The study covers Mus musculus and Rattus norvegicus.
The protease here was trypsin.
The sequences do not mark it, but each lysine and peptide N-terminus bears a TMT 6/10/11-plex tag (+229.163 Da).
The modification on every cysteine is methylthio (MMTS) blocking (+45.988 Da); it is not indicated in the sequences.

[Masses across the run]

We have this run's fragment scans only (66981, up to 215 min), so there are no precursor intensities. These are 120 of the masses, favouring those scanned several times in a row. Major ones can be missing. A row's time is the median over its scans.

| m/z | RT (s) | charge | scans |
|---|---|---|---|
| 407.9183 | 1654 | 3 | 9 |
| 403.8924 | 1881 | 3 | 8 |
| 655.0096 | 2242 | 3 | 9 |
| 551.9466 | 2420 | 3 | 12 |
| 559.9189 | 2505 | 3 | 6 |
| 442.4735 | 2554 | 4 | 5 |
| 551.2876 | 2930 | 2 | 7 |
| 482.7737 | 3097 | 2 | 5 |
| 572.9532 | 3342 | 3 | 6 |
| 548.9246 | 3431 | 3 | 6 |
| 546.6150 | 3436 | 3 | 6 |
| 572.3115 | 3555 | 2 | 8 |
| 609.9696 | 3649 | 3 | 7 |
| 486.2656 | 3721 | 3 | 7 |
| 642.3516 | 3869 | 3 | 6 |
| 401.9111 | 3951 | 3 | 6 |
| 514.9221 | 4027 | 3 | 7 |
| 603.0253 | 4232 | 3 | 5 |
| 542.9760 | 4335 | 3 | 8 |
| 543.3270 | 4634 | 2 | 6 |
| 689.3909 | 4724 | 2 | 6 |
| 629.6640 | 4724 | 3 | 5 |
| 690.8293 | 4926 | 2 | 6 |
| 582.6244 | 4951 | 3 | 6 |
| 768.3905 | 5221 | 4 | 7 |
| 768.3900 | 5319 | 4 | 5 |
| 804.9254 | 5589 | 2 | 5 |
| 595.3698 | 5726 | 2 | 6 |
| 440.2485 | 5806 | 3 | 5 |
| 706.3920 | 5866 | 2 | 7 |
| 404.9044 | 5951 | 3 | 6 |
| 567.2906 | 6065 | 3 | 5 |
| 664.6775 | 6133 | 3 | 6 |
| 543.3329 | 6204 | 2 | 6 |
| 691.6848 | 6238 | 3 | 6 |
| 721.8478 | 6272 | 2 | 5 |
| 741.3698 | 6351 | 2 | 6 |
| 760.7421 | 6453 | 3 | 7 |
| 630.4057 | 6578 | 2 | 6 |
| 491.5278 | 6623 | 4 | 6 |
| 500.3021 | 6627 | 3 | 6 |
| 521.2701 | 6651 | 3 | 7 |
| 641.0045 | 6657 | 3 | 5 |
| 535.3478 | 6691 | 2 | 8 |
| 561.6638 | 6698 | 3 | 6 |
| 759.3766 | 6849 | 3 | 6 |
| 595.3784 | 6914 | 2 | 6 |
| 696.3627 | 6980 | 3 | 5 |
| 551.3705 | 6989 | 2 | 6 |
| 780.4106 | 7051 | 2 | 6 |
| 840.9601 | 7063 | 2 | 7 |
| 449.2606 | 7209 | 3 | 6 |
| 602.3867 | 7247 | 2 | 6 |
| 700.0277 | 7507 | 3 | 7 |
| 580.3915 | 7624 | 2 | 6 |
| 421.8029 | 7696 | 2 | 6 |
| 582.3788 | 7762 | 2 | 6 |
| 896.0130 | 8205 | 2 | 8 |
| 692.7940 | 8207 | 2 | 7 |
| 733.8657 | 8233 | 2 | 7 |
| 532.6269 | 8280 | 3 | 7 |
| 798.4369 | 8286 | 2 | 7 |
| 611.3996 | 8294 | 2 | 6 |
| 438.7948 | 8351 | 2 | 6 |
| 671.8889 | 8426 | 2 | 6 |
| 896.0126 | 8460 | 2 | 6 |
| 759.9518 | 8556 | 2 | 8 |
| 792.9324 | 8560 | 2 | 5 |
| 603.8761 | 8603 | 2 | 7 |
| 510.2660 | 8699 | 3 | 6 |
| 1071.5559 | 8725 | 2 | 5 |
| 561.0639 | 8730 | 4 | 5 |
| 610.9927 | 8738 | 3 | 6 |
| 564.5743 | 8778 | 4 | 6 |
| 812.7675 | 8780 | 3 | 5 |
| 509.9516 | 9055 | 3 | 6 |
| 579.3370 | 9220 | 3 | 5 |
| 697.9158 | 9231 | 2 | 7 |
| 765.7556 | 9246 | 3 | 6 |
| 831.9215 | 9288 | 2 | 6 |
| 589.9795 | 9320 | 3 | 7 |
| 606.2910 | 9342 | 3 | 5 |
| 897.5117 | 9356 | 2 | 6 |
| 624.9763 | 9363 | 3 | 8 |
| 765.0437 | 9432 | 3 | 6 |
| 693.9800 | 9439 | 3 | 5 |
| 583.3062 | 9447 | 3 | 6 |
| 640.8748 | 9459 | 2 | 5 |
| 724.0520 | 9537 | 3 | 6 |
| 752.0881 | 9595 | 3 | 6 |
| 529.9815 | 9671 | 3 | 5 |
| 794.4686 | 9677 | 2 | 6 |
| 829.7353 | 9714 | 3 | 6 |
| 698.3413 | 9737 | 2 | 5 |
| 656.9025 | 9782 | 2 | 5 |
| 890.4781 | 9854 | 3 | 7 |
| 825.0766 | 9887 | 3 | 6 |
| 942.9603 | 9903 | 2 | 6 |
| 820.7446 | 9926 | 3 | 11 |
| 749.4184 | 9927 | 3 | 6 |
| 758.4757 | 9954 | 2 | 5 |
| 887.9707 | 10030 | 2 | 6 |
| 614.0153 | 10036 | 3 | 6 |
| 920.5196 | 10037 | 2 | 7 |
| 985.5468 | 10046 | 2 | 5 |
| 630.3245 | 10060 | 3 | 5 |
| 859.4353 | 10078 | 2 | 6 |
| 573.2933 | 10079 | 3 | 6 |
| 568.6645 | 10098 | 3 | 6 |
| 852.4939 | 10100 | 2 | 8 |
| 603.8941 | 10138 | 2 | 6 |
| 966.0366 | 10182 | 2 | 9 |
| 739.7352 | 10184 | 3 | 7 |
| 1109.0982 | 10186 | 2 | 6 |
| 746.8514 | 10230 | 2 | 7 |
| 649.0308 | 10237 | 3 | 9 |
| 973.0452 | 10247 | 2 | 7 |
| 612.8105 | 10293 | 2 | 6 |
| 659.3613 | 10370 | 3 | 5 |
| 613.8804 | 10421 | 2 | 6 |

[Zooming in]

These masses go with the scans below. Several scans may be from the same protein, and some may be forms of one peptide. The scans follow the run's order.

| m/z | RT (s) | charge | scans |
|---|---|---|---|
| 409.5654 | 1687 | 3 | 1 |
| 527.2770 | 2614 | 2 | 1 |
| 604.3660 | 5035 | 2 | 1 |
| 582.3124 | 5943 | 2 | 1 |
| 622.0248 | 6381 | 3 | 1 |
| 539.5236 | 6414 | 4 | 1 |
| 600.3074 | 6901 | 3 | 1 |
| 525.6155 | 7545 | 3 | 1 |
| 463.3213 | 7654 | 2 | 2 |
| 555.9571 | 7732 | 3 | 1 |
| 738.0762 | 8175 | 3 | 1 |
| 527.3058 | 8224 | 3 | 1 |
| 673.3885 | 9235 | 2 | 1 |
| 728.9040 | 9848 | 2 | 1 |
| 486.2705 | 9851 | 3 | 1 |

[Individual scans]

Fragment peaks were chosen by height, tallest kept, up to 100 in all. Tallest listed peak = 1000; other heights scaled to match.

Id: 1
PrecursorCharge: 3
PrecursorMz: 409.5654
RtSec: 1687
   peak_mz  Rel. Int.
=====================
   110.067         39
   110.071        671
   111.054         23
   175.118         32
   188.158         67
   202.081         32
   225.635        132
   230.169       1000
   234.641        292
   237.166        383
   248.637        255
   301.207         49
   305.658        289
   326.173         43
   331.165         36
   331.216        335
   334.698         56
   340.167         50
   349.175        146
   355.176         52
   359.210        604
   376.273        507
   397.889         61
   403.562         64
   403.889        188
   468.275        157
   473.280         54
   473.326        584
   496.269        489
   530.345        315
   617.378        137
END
Interpretation: EHNSGPK (0.99)
Source protein: Succinate--CoA ligase [ADP/GDP-forming] subunit alpha, mitochondrial (Suclg1, P13086, Rattus norvegicus)
Annotation:
110.071	immonium H
202.081	int. NS
230.169	whole tag
237.166	y2++
248.637	b2++
305.658	b3++
331.216	a1
340.167	b4-H2O++
349.175	b4++
359.210	b1
376.273	y1
403.562	prec-H2O+++
403.889	prec-NH3+++
468.275	a2
473.326	y2
496.269	b2
530.345	y3
617.378	y4

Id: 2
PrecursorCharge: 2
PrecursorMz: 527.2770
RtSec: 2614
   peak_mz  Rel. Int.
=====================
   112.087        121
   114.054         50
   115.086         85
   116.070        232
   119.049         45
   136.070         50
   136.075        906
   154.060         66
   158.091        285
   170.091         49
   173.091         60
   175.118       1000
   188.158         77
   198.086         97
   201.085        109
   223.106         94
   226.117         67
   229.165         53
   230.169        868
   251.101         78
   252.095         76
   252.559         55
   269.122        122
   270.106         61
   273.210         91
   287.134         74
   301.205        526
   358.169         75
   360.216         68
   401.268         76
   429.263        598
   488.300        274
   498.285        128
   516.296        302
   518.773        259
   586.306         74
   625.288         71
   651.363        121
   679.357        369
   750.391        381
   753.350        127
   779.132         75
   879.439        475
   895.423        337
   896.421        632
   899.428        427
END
Interpretation: AQSYAER (0.99)
Source protein: Phosphoribosyl pyrophosphate synthase-associated protein 1 (Prpsap1, Q63468, Rattus norvegicus)
Annotation:
112.087	immonium R-NH3
136.075	immonium Y
158.091	y1-NH3
173.091	int. AE-CO
175.118	y1
201.085	int. AE
223.106	int. SY-CO
230.169	whole tag
251.101	int. SY
273.210	a1
287.134	y2-NH3
301.205	b1
358.169	y3-NH3
401.268	a2
429.263	b2
488.300	a3
498.285	b3-H2O
516.296	b3
518.773	prec-NH3++
625.288	y5
651.363	a4
679.357	b4
750.391	b5
753.350	y6
879.439	b6

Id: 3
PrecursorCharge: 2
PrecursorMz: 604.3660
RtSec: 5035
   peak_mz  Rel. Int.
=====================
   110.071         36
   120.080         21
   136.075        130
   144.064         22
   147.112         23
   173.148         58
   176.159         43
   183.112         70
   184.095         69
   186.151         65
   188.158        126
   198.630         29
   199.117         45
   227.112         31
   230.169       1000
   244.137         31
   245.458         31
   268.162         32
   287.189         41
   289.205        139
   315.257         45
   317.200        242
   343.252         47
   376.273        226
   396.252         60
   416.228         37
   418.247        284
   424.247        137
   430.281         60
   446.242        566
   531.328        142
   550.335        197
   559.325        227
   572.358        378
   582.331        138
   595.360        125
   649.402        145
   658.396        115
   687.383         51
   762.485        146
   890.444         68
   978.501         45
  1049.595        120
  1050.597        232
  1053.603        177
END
Interpretation: SEIVSSK (0.95)
Source protein: Transmembrane protein 43 (Tmem43, Q5XIP9, Rattus norvegicus)
Annotation:
230.169	whole tag
289.205	a1
317.200	b1
376.273	y1
418.247	a2
446.242	b2
531.328	a3
550.335	y3
559.325	b3
595.360	prec-H2O++
649.402	y4
658.396	b4
762.485	y5

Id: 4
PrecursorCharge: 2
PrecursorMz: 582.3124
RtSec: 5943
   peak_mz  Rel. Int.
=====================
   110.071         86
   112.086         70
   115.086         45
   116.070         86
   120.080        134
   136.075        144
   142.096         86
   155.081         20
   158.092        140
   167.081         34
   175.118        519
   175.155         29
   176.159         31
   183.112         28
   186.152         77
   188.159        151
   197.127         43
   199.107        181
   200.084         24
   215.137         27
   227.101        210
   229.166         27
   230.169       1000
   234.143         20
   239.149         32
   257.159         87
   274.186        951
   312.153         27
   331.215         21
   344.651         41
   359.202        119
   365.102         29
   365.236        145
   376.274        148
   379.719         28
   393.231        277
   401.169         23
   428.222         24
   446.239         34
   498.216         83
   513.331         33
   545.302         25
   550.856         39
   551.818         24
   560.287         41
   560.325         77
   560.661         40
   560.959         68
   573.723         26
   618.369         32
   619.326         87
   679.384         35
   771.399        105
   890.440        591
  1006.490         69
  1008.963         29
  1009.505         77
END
Interpretation: YPEVGDVR (0.98)
Source protein: Transmembrane protein 43 (Tmem43, Q5XIP9, Rattus norvegicus)
Annotation:
112.086	immonium R-NH3
136.075	immonium Y
158.092	y1-NH3
175.118	y1
199.107	int. PE-CO
227.101	int. PE
230.169	whole tag
257.159	y2-NH3
274.186	y2
365.236	a1
393.231	b1
428.222	y4-H2O
498.216	int. PEVGD
545.302	y5
619.326	b3
771.399	y7
890.440	b6

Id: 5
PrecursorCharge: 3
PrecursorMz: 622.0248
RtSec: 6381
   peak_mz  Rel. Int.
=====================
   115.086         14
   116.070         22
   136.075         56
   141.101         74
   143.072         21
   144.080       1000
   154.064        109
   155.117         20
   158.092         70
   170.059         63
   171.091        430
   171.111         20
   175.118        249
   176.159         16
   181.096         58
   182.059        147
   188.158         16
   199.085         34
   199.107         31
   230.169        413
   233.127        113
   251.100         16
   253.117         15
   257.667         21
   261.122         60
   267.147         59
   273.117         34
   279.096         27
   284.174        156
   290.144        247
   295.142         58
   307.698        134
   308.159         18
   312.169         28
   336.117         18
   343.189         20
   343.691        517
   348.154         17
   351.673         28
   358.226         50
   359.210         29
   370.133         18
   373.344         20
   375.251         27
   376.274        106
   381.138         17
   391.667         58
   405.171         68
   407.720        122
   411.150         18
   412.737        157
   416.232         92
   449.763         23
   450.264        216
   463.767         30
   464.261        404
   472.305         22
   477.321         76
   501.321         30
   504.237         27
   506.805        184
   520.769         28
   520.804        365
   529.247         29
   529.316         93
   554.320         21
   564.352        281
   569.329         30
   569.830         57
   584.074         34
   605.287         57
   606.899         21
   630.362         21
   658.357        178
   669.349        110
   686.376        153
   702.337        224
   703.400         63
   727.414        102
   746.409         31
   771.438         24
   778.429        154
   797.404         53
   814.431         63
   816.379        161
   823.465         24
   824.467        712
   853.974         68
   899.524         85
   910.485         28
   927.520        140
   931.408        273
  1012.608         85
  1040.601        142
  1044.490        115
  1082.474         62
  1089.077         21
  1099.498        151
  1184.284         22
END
Interpretation: QRGDQLIPYSTK (0.99)
Source protein: Transmembrane protein 43 (Tmem43, Q5XIP9, Rattus norvegicus)
Annotation:
136.075	immonium Y
230.169	whole tag
257.667	b2++
343.691	b4++
348.154	int. PYS
358.226	b1
376.274	y1
407.720	b5++
412.737	y5++
464.261	b6++
477.321	y2
520.804	b7++
554.320	b3-NH3
564.352	y3
569.329	b8++
669.349	b4-NH3
686.376	b4
727.414	y4
797.404	b5-NH3
814.431	b5
824.467	y5
899.524	a6
910.485	b6-NH3
927.520	b6
1012.608	a7
1040.601	b7

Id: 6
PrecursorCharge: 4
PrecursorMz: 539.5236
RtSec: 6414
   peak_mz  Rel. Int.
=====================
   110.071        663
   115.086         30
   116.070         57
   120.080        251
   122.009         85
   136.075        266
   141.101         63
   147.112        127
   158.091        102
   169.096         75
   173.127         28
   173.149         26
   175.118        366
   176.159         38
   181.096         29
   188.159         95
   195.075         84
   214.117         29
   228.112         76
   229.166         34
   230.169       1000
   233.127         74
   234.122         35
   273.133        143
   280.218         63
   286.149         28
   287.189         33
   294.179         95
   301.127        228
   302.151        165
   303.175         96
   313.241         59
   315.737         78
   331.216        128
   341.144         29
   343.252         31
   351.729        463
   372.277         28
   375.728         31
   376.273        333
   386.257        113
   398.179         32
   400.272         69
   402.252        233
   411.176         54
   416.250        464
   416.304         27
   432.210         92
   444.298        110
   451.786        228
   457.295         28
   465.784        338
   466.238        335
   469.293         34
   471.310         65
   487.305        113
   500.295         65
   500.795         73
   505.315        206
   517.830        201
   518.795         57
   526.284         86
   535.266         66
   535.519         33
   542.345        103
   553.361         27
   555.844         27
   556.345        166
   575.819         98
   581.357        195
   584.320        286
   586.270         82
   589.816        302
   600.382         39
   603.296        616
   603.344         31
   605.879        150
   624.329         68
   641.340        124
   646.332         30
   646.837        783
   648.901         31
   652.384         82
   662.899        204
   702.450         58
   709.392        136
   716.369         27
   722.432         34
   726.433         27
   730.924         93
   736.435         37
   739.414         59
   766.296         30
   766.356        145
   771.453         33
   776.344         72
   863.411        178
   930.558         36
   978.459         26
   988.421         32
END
Interpretation: KDEVCVNPYHYQR (0.99)
Source protein: Mothers against decapentaplegic homolog 2 (Smad2, O70436, Rattus norvegicus) (or a close relative)
Annotation:
110.071	immonium H
136.075	immonium Y
158.091	y1-NH3
175.118	y1
214.117	int. VN
230.169	whole tag
273.133	int. YH-CO
286.149	y2-NH3
301.127	int. YH
302.151	y4++
303.175	y2
351.729	b2++
398.179	int. PYH
416.250	b3++
432.210	y6++
465.784	b4++
466.238	y3
535.266	prec-NH3++++
535.519	prec-NH3++++ isotope
586.270	y4-NH3
589.816	b6++
603.296	y4
646.837	b7++
702.450	b2
766.356	y5
863.411	y6
930.558	b4

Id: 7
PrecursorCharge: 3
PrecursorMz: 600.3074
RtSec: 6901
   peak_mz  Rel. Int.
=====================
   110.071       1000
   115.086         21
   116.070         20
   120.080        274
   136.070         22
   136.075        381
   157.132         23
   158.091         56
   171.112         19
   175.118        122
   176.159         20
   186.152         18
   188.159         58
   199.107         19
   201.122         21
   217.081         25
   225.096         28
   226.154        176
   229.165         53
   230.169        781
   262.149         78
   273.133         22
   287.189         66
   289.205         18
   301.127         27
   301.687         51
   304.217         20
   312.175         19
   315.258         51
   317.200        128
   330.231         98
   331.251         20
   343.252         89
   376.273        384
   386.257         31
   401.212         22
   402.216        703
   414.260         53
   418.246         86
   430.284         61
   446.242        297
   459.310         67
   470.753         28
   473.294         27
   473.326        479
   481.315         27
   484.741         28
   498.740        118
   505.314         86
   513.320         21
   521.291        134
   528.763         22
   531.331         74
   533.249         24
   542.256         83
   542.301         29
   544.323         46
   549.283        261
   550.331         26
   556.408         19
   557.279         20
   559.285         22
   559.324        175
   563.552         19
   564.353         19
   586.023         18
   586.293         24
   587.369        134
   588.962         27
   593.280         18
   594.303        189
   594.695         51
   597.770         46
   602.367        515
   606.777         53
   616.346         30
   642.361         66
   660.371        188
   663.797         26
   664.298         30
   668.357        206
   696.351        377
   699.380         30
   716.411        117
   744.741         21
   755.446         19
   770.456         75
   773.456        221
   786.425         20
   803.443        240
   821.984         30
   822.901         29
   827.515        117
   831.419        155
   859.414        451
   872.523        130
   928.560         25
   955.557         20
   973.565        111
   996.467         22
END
Interpretation: GDFFYHSENPK (0.99)
Source protein: Transmembrane protein 43 (Tmem43, Q5XIP9, Rattus norvegicus)
Annotation:
110.071	immonium H
120.080	immonium F
136.075	immonium Y
217.081	int. SE
225.096	int. HS
230.169	whole tag
273.133	int. YH-CO
287.189	b1
301.127	int. YH
376.273	y1
402.216	b2
470.753	y6++
473.326	y2
498.740	b6++
521.291	a3
533.249	b7-H2O++
542.256	b7++
549.283	b3
587.369	y3
594.303	prec-H2O+++
597.770	b8-H2O++
606.777	b8++
663.797	b9++
664.298	b9++ isotope
668.357	a4
696.351	b4
699.380	y4-NH3
716.411	y4
803.443	y5
831.419	a5
859.414	b5
996.467	b6

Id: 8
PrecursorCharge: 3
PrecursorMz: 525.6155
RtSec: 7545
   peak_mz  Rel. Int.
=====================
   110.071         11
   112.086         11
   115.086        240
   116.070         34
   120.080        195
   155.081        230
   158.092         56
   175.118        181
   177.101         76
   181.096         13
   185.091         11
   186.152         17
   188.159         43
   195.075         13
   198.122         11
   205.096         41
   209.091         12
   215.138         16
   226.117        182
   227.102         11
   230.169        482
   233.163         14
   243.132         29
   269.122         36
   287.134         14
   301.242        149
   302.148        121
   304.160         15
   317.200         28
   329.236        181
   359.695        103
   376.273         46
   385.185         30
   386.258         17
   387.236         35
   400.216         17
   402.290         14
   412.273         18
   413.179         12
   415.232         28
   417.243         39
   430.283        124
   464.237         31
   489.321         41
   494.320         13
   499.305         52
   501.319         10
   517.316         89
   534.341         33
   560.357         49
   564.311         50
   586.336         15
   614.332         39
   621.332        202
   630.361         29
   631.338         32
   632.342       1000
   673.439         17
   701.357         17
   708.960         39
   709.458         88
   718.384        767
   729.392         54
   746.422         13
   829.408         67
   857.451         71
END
Interpretation: VTSDPQPGFLER (0.99)
Source protein: Transmembrane protein 43 (Tmem43, Q5XIP9, Rattus norvegicus)
Annotation:
112.086	immonium R-NH3
120.080	immonium F
155.081	int. PG
158.092	y1-NH3
175.118	y1
177.101	int. GF-CO
198.122	int. PQ-CO
205.096	int. GF
215.138	int. LE-CO
226.117	int. PQ
230.169	whole tag
243.132	int. LE
287.134	y2-NH3
301.242	a1
302.148	int. PGF
304.160	y2
329.236	b1
359.695	y6++
400.216	y3-NH3
402.290	a2
412.273	b2-H2O
415.232	int. PGFL
417.243	y3
430.283	b2
489.321	a3
499.305	b3-H2O
517.316	b3
564.311	y4
614.332	b4-H2O
621.332	y5
632.342	b4
701.357	y6-NH3
718.384	y6
729.392	b5
829.408	y7-NH3
857.451	b6

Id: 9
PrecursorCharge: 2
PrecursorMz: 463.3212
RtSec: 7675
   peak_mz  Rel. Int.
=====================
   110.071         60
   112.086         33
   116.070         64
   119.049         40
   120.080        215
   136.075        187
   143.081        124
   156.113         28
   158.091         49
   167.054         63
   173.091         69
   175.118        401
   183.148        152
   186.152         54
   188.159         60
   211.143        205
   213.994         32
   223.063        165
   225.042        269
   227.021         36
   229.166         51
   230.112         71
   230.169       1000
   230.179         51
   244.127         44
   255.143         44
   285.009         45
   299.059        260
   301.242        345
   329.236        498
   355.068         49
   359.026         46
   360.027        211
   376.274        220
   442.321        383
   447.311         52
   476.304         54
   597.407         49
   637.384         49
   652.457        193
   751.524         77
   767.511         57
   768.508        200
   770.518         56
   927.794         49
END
Interpretation: unidentified

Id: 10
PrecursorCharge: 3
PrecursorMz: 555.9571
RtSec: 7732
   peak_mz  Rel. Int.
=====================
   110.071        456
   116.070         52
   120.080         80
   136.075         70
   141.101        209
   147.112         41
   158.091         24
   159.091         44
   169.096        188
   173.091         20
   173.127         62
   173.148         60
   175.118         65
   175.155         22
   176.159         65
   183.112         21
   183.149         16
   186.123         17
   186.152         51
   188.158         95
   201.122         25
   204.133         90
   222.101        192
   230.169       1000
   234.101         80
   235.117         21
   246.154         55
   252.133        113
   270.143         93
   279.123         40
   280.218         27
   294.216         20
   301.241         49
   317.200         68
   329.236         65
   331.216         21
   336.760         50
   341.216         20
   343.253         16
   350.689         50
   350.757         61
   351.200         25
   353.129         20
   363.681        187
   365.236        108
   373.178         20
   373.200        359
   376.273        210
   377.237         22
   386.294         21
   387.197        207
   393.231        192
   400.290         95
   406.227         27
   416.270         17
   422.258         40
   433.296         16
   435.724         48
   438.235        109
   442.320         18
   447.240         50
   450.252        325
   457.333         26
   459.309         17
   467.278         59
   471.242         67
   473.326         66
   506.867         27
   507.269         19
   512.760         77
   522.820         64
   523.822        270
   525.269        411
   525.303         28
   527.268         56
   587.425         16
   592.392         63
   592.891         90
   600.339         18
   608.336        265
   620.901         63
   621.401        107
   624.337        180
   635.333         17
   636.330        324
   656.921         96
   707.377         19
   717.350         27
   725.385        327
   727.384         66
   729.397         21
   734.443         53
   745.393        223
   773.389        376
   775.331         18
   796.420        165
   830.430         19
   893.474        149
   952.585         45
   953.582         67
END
Interpretation: YGWHPATVCK (0.99)
Source protein: Mothers against decapentaplegic homolog 2 (Smad2, O70436, Rattus norvegicus) (or a close relative)
Annotation:
110.071	immonium H
136.075	immonium Y
141.101	int. PA-CO
159.091	immonium W
169.096	int. PA
173.091	int. AT
173.127	int. TV-CO
183.112	int. TV-H2O
201.122	int. TV
230.169	whole tag
235.117	int. HP
252.133	int. PAT-H2O
270.143	int. PAT
365.236	a1
376.273	y1
387.197	b4++
393.231	b1
422.258	a2
435.724	b5++
438.235	y6-H2O++
447.240	y6++
450.252	b2
471.242	b6++
512.760	b7-H2O++
525.269	y2
608.336	a3
624.337	y3
636.330	b3
707.377	y4-H2O
725.385	y4
745.393	a4
773.389	b4
796.420	y5
893.474	y6

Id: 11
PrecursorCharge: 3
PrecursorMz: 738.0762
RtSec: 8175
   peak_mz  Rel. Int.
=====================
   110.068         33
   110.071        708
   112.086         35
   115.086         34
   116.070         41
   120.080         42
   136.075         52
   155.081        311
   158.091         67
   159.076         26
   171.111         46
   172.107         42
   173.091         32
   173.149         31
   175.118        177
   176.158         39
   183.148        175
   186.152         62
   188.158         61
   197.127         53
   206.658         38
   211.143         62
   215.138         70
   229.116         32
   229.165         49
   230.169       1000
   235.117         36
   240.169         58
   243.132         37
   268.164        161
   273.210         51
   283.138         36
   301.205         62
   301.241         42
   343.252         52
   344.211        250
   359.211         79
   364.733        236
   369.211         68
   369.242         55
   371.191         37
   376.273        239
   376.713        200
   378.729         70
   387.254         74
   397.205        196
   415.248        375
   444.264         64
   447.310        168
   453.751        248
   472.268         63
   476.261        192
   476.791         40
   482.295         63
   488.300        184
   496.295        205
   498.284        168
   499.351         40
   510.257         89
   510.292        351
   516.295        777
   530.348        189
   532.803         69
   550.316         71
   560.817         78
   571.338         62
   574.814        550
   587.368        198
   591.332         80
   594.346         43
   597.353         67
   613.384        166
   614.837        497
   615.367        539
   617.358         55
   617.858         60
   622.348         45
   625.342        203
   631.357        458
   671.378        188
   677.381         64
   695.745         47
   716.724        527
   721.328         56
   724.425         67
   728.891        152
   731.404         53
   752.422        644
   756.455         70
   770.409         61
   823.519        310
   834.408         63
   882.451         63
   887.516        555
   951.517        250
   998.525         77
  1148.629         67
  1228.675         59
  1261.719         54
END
Interpretation: NATVHPGLELPLM(ox)M(ox)AK (0.99)
Source protein: Phosphoribosyl pyrophosphate synthase-associated protein 1 (Prpsap1, Q63468, Rattus norvegicus)
Annotation:
110.071	immonium H
155.081	int. PG
171.111	int. GL
173.091	int. AT
183.148	int. LP-CO
211.143	int. LP
215.138	int. LE-CO
230.169	whole tag
235.117	int. HP
243.132	int. LE
268.164	int. PGL
344.211	b1
371.191	y4++
376.273	y1
376.713	b5++
387.254	a2
397.205	int. PGLE
415.248	b2
444.264	y6-CH4SO++
447.310	y2
453.751	b7++
476.261	y6++
488.300	a3
498.284	b3-H2O
510.292	b8++
516.295	b3
530.348	y3-CH4SO
532.803	y7++
574.814	b9++
587.368	a4
594.346	y3
597.353	b4-H2O
615.367	b4
622.348	b10-H2O++
631.357	b10++
677.381	y4-CH4SO
724.425	a5
752.422	b5
887.516	y6-CH4SO
951.517	y6
1148.629	b9

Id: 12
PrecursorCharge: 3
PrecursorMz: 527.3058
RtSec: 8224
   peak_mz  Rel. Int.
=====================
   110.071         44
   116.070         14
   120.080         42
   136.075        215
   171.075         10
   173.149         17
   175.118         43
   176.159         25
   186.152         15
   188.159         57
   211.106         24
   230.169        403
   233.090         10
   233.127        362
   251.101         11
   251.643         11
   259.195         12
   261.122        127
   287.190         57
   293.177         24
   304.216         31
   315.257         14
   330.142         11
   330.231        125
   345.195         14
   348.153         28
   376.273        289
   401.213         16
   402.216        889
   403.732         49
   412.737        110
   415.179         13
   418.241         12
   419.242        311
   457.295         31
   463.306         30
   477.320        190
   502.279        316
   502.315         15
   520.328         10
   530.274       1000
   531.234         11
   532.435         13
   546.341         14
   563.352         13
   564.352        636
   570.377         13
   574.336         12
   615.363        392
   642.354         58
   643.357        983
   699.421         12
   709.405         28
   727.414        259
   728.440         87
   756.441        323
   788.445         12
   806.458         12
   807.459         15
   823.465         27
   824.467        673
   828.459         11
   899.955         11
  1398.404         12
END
Relative to scan 5, this peptide measures about 284.16 Da lighter. Shared peaks include that scan's y1, y2, y3, y4, y5 and y5++. Shifted by that mass: scan 5's b4 to 402.216 (b2 here), b5 to 530.274 (b3 here), b6 to 643.357 (b4 here), b7 to 756.441 (b5 here).
Interpretation: GDQLIPYSTK (0.99)
Source protein: Transmembrane protein 43 (Tmem43, Q5XIP9, Rattus norvegicus)
Annotation:
136.075	immonium Y
230.169	whole tag
233.090	int. YS-H2O
233.127	int. PY-CO
251.101	int. YS
259.195	a1
261.122	int. PY
287.190	b1
330.142	int. PYS-H2O
348.153	int. PYS
376.273	y1
402.216	b2
403.732	y5-H2O++
412.737	y5++
477.320	y2
502.279	a3
530.274	b3
546.341	y3-H2O
564.352	y3
615.363	a4
643.357	b4
709.405	y4-H2O
727.414	y4
756.441	b5
806.458	y5-H2O
824.467	y5

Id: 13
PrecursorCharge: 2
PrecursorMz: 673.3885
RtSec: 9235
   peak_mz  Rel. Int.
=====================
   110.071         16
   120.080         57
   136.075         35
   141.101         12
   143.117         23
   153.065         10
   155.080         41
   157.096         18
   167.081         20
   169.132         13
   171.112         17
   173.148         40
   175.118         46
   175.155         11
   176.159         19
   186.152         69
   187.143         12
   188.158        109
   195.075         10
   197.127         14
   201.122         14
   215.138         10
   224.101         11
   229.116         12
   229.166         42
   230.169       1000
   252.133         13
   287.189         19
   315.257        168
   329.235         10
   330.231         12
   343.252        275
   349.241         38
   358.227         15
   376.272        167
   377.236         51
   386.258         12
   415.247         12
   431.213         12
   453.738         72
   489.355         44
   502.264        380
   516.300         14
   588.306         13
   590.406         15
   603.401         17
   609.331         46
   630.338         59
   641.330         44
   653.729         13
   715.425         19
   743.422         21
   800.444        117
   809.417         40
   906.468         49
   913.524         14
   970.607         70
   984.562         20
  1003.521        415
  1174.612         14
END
Interpretation: IPPGCNLK (0.98)
Source protein: Mothers against decapentaplegic homolog 2 (Smad2, O70436, Rattus norvegicus) (or a close relative)
Annotation:
155.080	int. PG
230.169	whole tag
252.133	int. PPG
315.257	a1
343.252	b1
376.272	y1
453.738	y6++
489.355	y2
502.264	y7++
603.401	y3
809.417	y5
906.468	y6
1003.521	y7

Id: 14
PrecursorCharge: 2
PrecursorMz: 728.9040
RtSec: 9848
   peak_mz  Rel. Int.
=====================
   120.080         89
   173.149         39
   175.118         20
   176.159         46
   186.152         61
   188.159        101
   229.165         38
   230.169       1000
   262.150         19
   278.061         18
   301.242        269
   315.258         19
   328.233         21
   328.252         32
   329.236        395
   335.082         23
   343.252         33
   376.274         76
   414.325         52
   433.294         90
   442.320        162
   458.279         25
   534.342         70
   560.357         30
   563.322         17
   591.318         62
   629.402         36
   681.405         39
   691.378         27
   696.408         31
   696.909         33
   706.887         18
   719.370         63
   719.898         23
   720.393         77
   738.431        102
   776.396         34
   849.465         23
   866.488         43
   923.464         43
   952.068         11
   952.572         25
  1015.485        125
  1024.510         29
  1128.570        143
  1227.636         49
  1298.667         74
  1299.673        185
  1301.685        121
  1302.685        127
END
Interpretation: VICQGFTGK (0.99)
Source protein: Succinate--CoA ligase [ADP/GDP-forming] subunit alpha, mitochondrial (Suclg1, P13086, Rattus norvegicus)
Annotation:
120.080	immonium F
230.169	whole tag
278.061	int. CQ
301.242	a1
329.236	b1
335.082	int. CQG
376.274	y1
414.325	a2
433.294	y2
442.320	b2
534.342	y3
563.322	a3
591.318	b3
681.405	y4
691.378	a4
719.370	b4
719.898	prec-H2O++
720.393	prec-NH3++
738.431	y5
776.396	b5
849.465	y6-NH3
866.488	y6
923.464	b6
1015.485	y7
1024.510	b7
1128.570	y8

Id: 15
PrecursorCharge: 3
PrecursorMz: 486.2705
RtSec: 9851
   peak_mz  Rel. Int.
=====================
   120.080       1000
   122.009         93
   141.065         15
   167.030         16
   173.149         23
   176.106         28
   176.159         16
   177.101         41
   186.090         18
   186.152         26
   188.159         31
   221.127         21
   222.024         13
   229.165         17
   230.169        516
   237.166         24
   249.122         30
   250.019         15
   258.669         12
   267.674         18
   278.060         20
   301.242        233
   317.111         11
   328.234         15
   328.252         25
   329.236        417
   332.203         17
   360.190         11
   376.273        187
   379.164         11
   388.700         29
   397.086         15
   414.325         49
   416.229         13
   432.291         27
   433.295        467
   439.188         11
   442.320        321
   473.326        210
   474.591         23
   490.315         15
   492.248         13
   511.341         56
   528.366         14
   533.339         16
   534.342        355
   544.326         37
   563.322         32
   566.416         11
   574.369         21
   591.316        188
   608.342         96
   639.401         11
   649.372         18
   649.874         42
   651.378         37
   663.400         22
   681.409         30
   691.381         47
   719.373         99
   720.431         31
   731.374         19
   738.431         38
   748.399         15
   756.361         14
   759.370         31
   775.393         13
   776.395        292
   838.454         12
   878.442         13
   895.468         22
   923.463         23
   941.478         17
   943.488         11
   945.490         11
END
Same neutral mass as scan 14, at another charge and at about the same time. The peaks in common include scan 14's b4, b5, b6, y1, y2, y3, y4 and y5.
Interpretation: VICQGFTGK (0.99)
Source protein: Succinate--CoA ligase [ADP/GDP-forming] subunit alpha, mitochondrial (Suclg1, P13086, Rattus norvegicus)
Annotation:
120.080	immonium F
221.127	int. FT-CO
230.169	whole tag
249.122	int. FT
258.669	y3-H2O++
267.674	y3++
278.060	int. CQ
301.242	a1
329.236	b1
332.203	y4-H2O++
376.273	y1
414.325	a2
433.295	y2
442.320	b2
534.342	y3
563.322	a3
591.316	b3
663.400	y4-H2O
681.409	y4
691.381	a4
719.373	b4
738.431	y5
748.399	a5
759.370	b5-NH3
776.395	b5
895.468	a6
923.463	b6

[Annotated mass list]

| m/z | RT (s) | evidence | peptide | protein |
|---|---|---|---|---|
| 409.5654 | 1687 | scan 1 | EHNSGPK | Suclg1 |
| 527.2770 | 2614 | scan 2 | AQSYAER | Prpsap1 |
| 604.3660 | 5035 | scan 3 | SEIVSSK | Tmem43 |
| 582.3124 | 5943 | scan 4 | YPEVGDVR | Tmem43 |
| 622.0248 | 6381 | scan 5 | QRGDQLIPYSTK | Tmem43 |
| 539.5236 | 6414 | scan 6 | KDEVCVNPYHYQR | Smad2 (or a close relative) |
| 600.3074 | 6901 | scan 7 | GDFFYHSENPK | Tmem43 |
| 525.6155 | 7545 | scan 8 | VTSDPQPGFLER | Tmem43 |
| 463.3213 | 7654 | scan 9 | unknown | - |
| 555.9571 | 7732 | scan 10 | YGWHPATVCK | Smad2 (or a close relative) |
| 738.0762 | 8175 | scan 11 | NATVHPGLELPLM(ox)M(ox)AK | Prpsap1 |
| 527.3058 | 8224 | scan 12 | GDQLIPYSTK | Tmem43 |
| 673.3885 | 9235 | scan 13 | IPPGCNLK | Smad2 (or a close relative) |
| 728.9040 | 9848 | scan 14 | VICQGFTGK | Suclg1 |
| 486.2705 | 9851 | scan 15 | VICQGFTGK | Suclg1 |

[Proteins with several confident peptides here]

- Scans 1, 14 and 15: 2 peptides of Succinate--CoA ligase [ADP/GDP-forming] subunit alpha, mitochondrial (Suclg1, P13086, Rattus norvegicus). These scans cover residues 58-66 and 272-278 of its 346 residues.
- Scans 2 and 11: 2 peptides of Phosphoribosyl pyrophosphate synthase-associated protein 1 (Prpsap1, Q63468, Rattus norvegicus). These scans cover residues 184-190 and 221-236 of its 356 residues.
- Scans 3, 4, 5, 7, 8 and 12: 6 peptides of Transmembrane protein 43 (Tmem43, Q5XIP9, Rattus norvegicus). These scans cover residues 17-28, 153-159, 222-240 and 267-278 of its 400 residues.
- Scans 6, 10 and 13: 3 peptides of Mothers against decapentaplegic homolog 2 (Smad2, O70436, Rattus norvegicus). These scans cover residues 157-169 and 366-383 of its 467 residues. Each could also come from a close relative.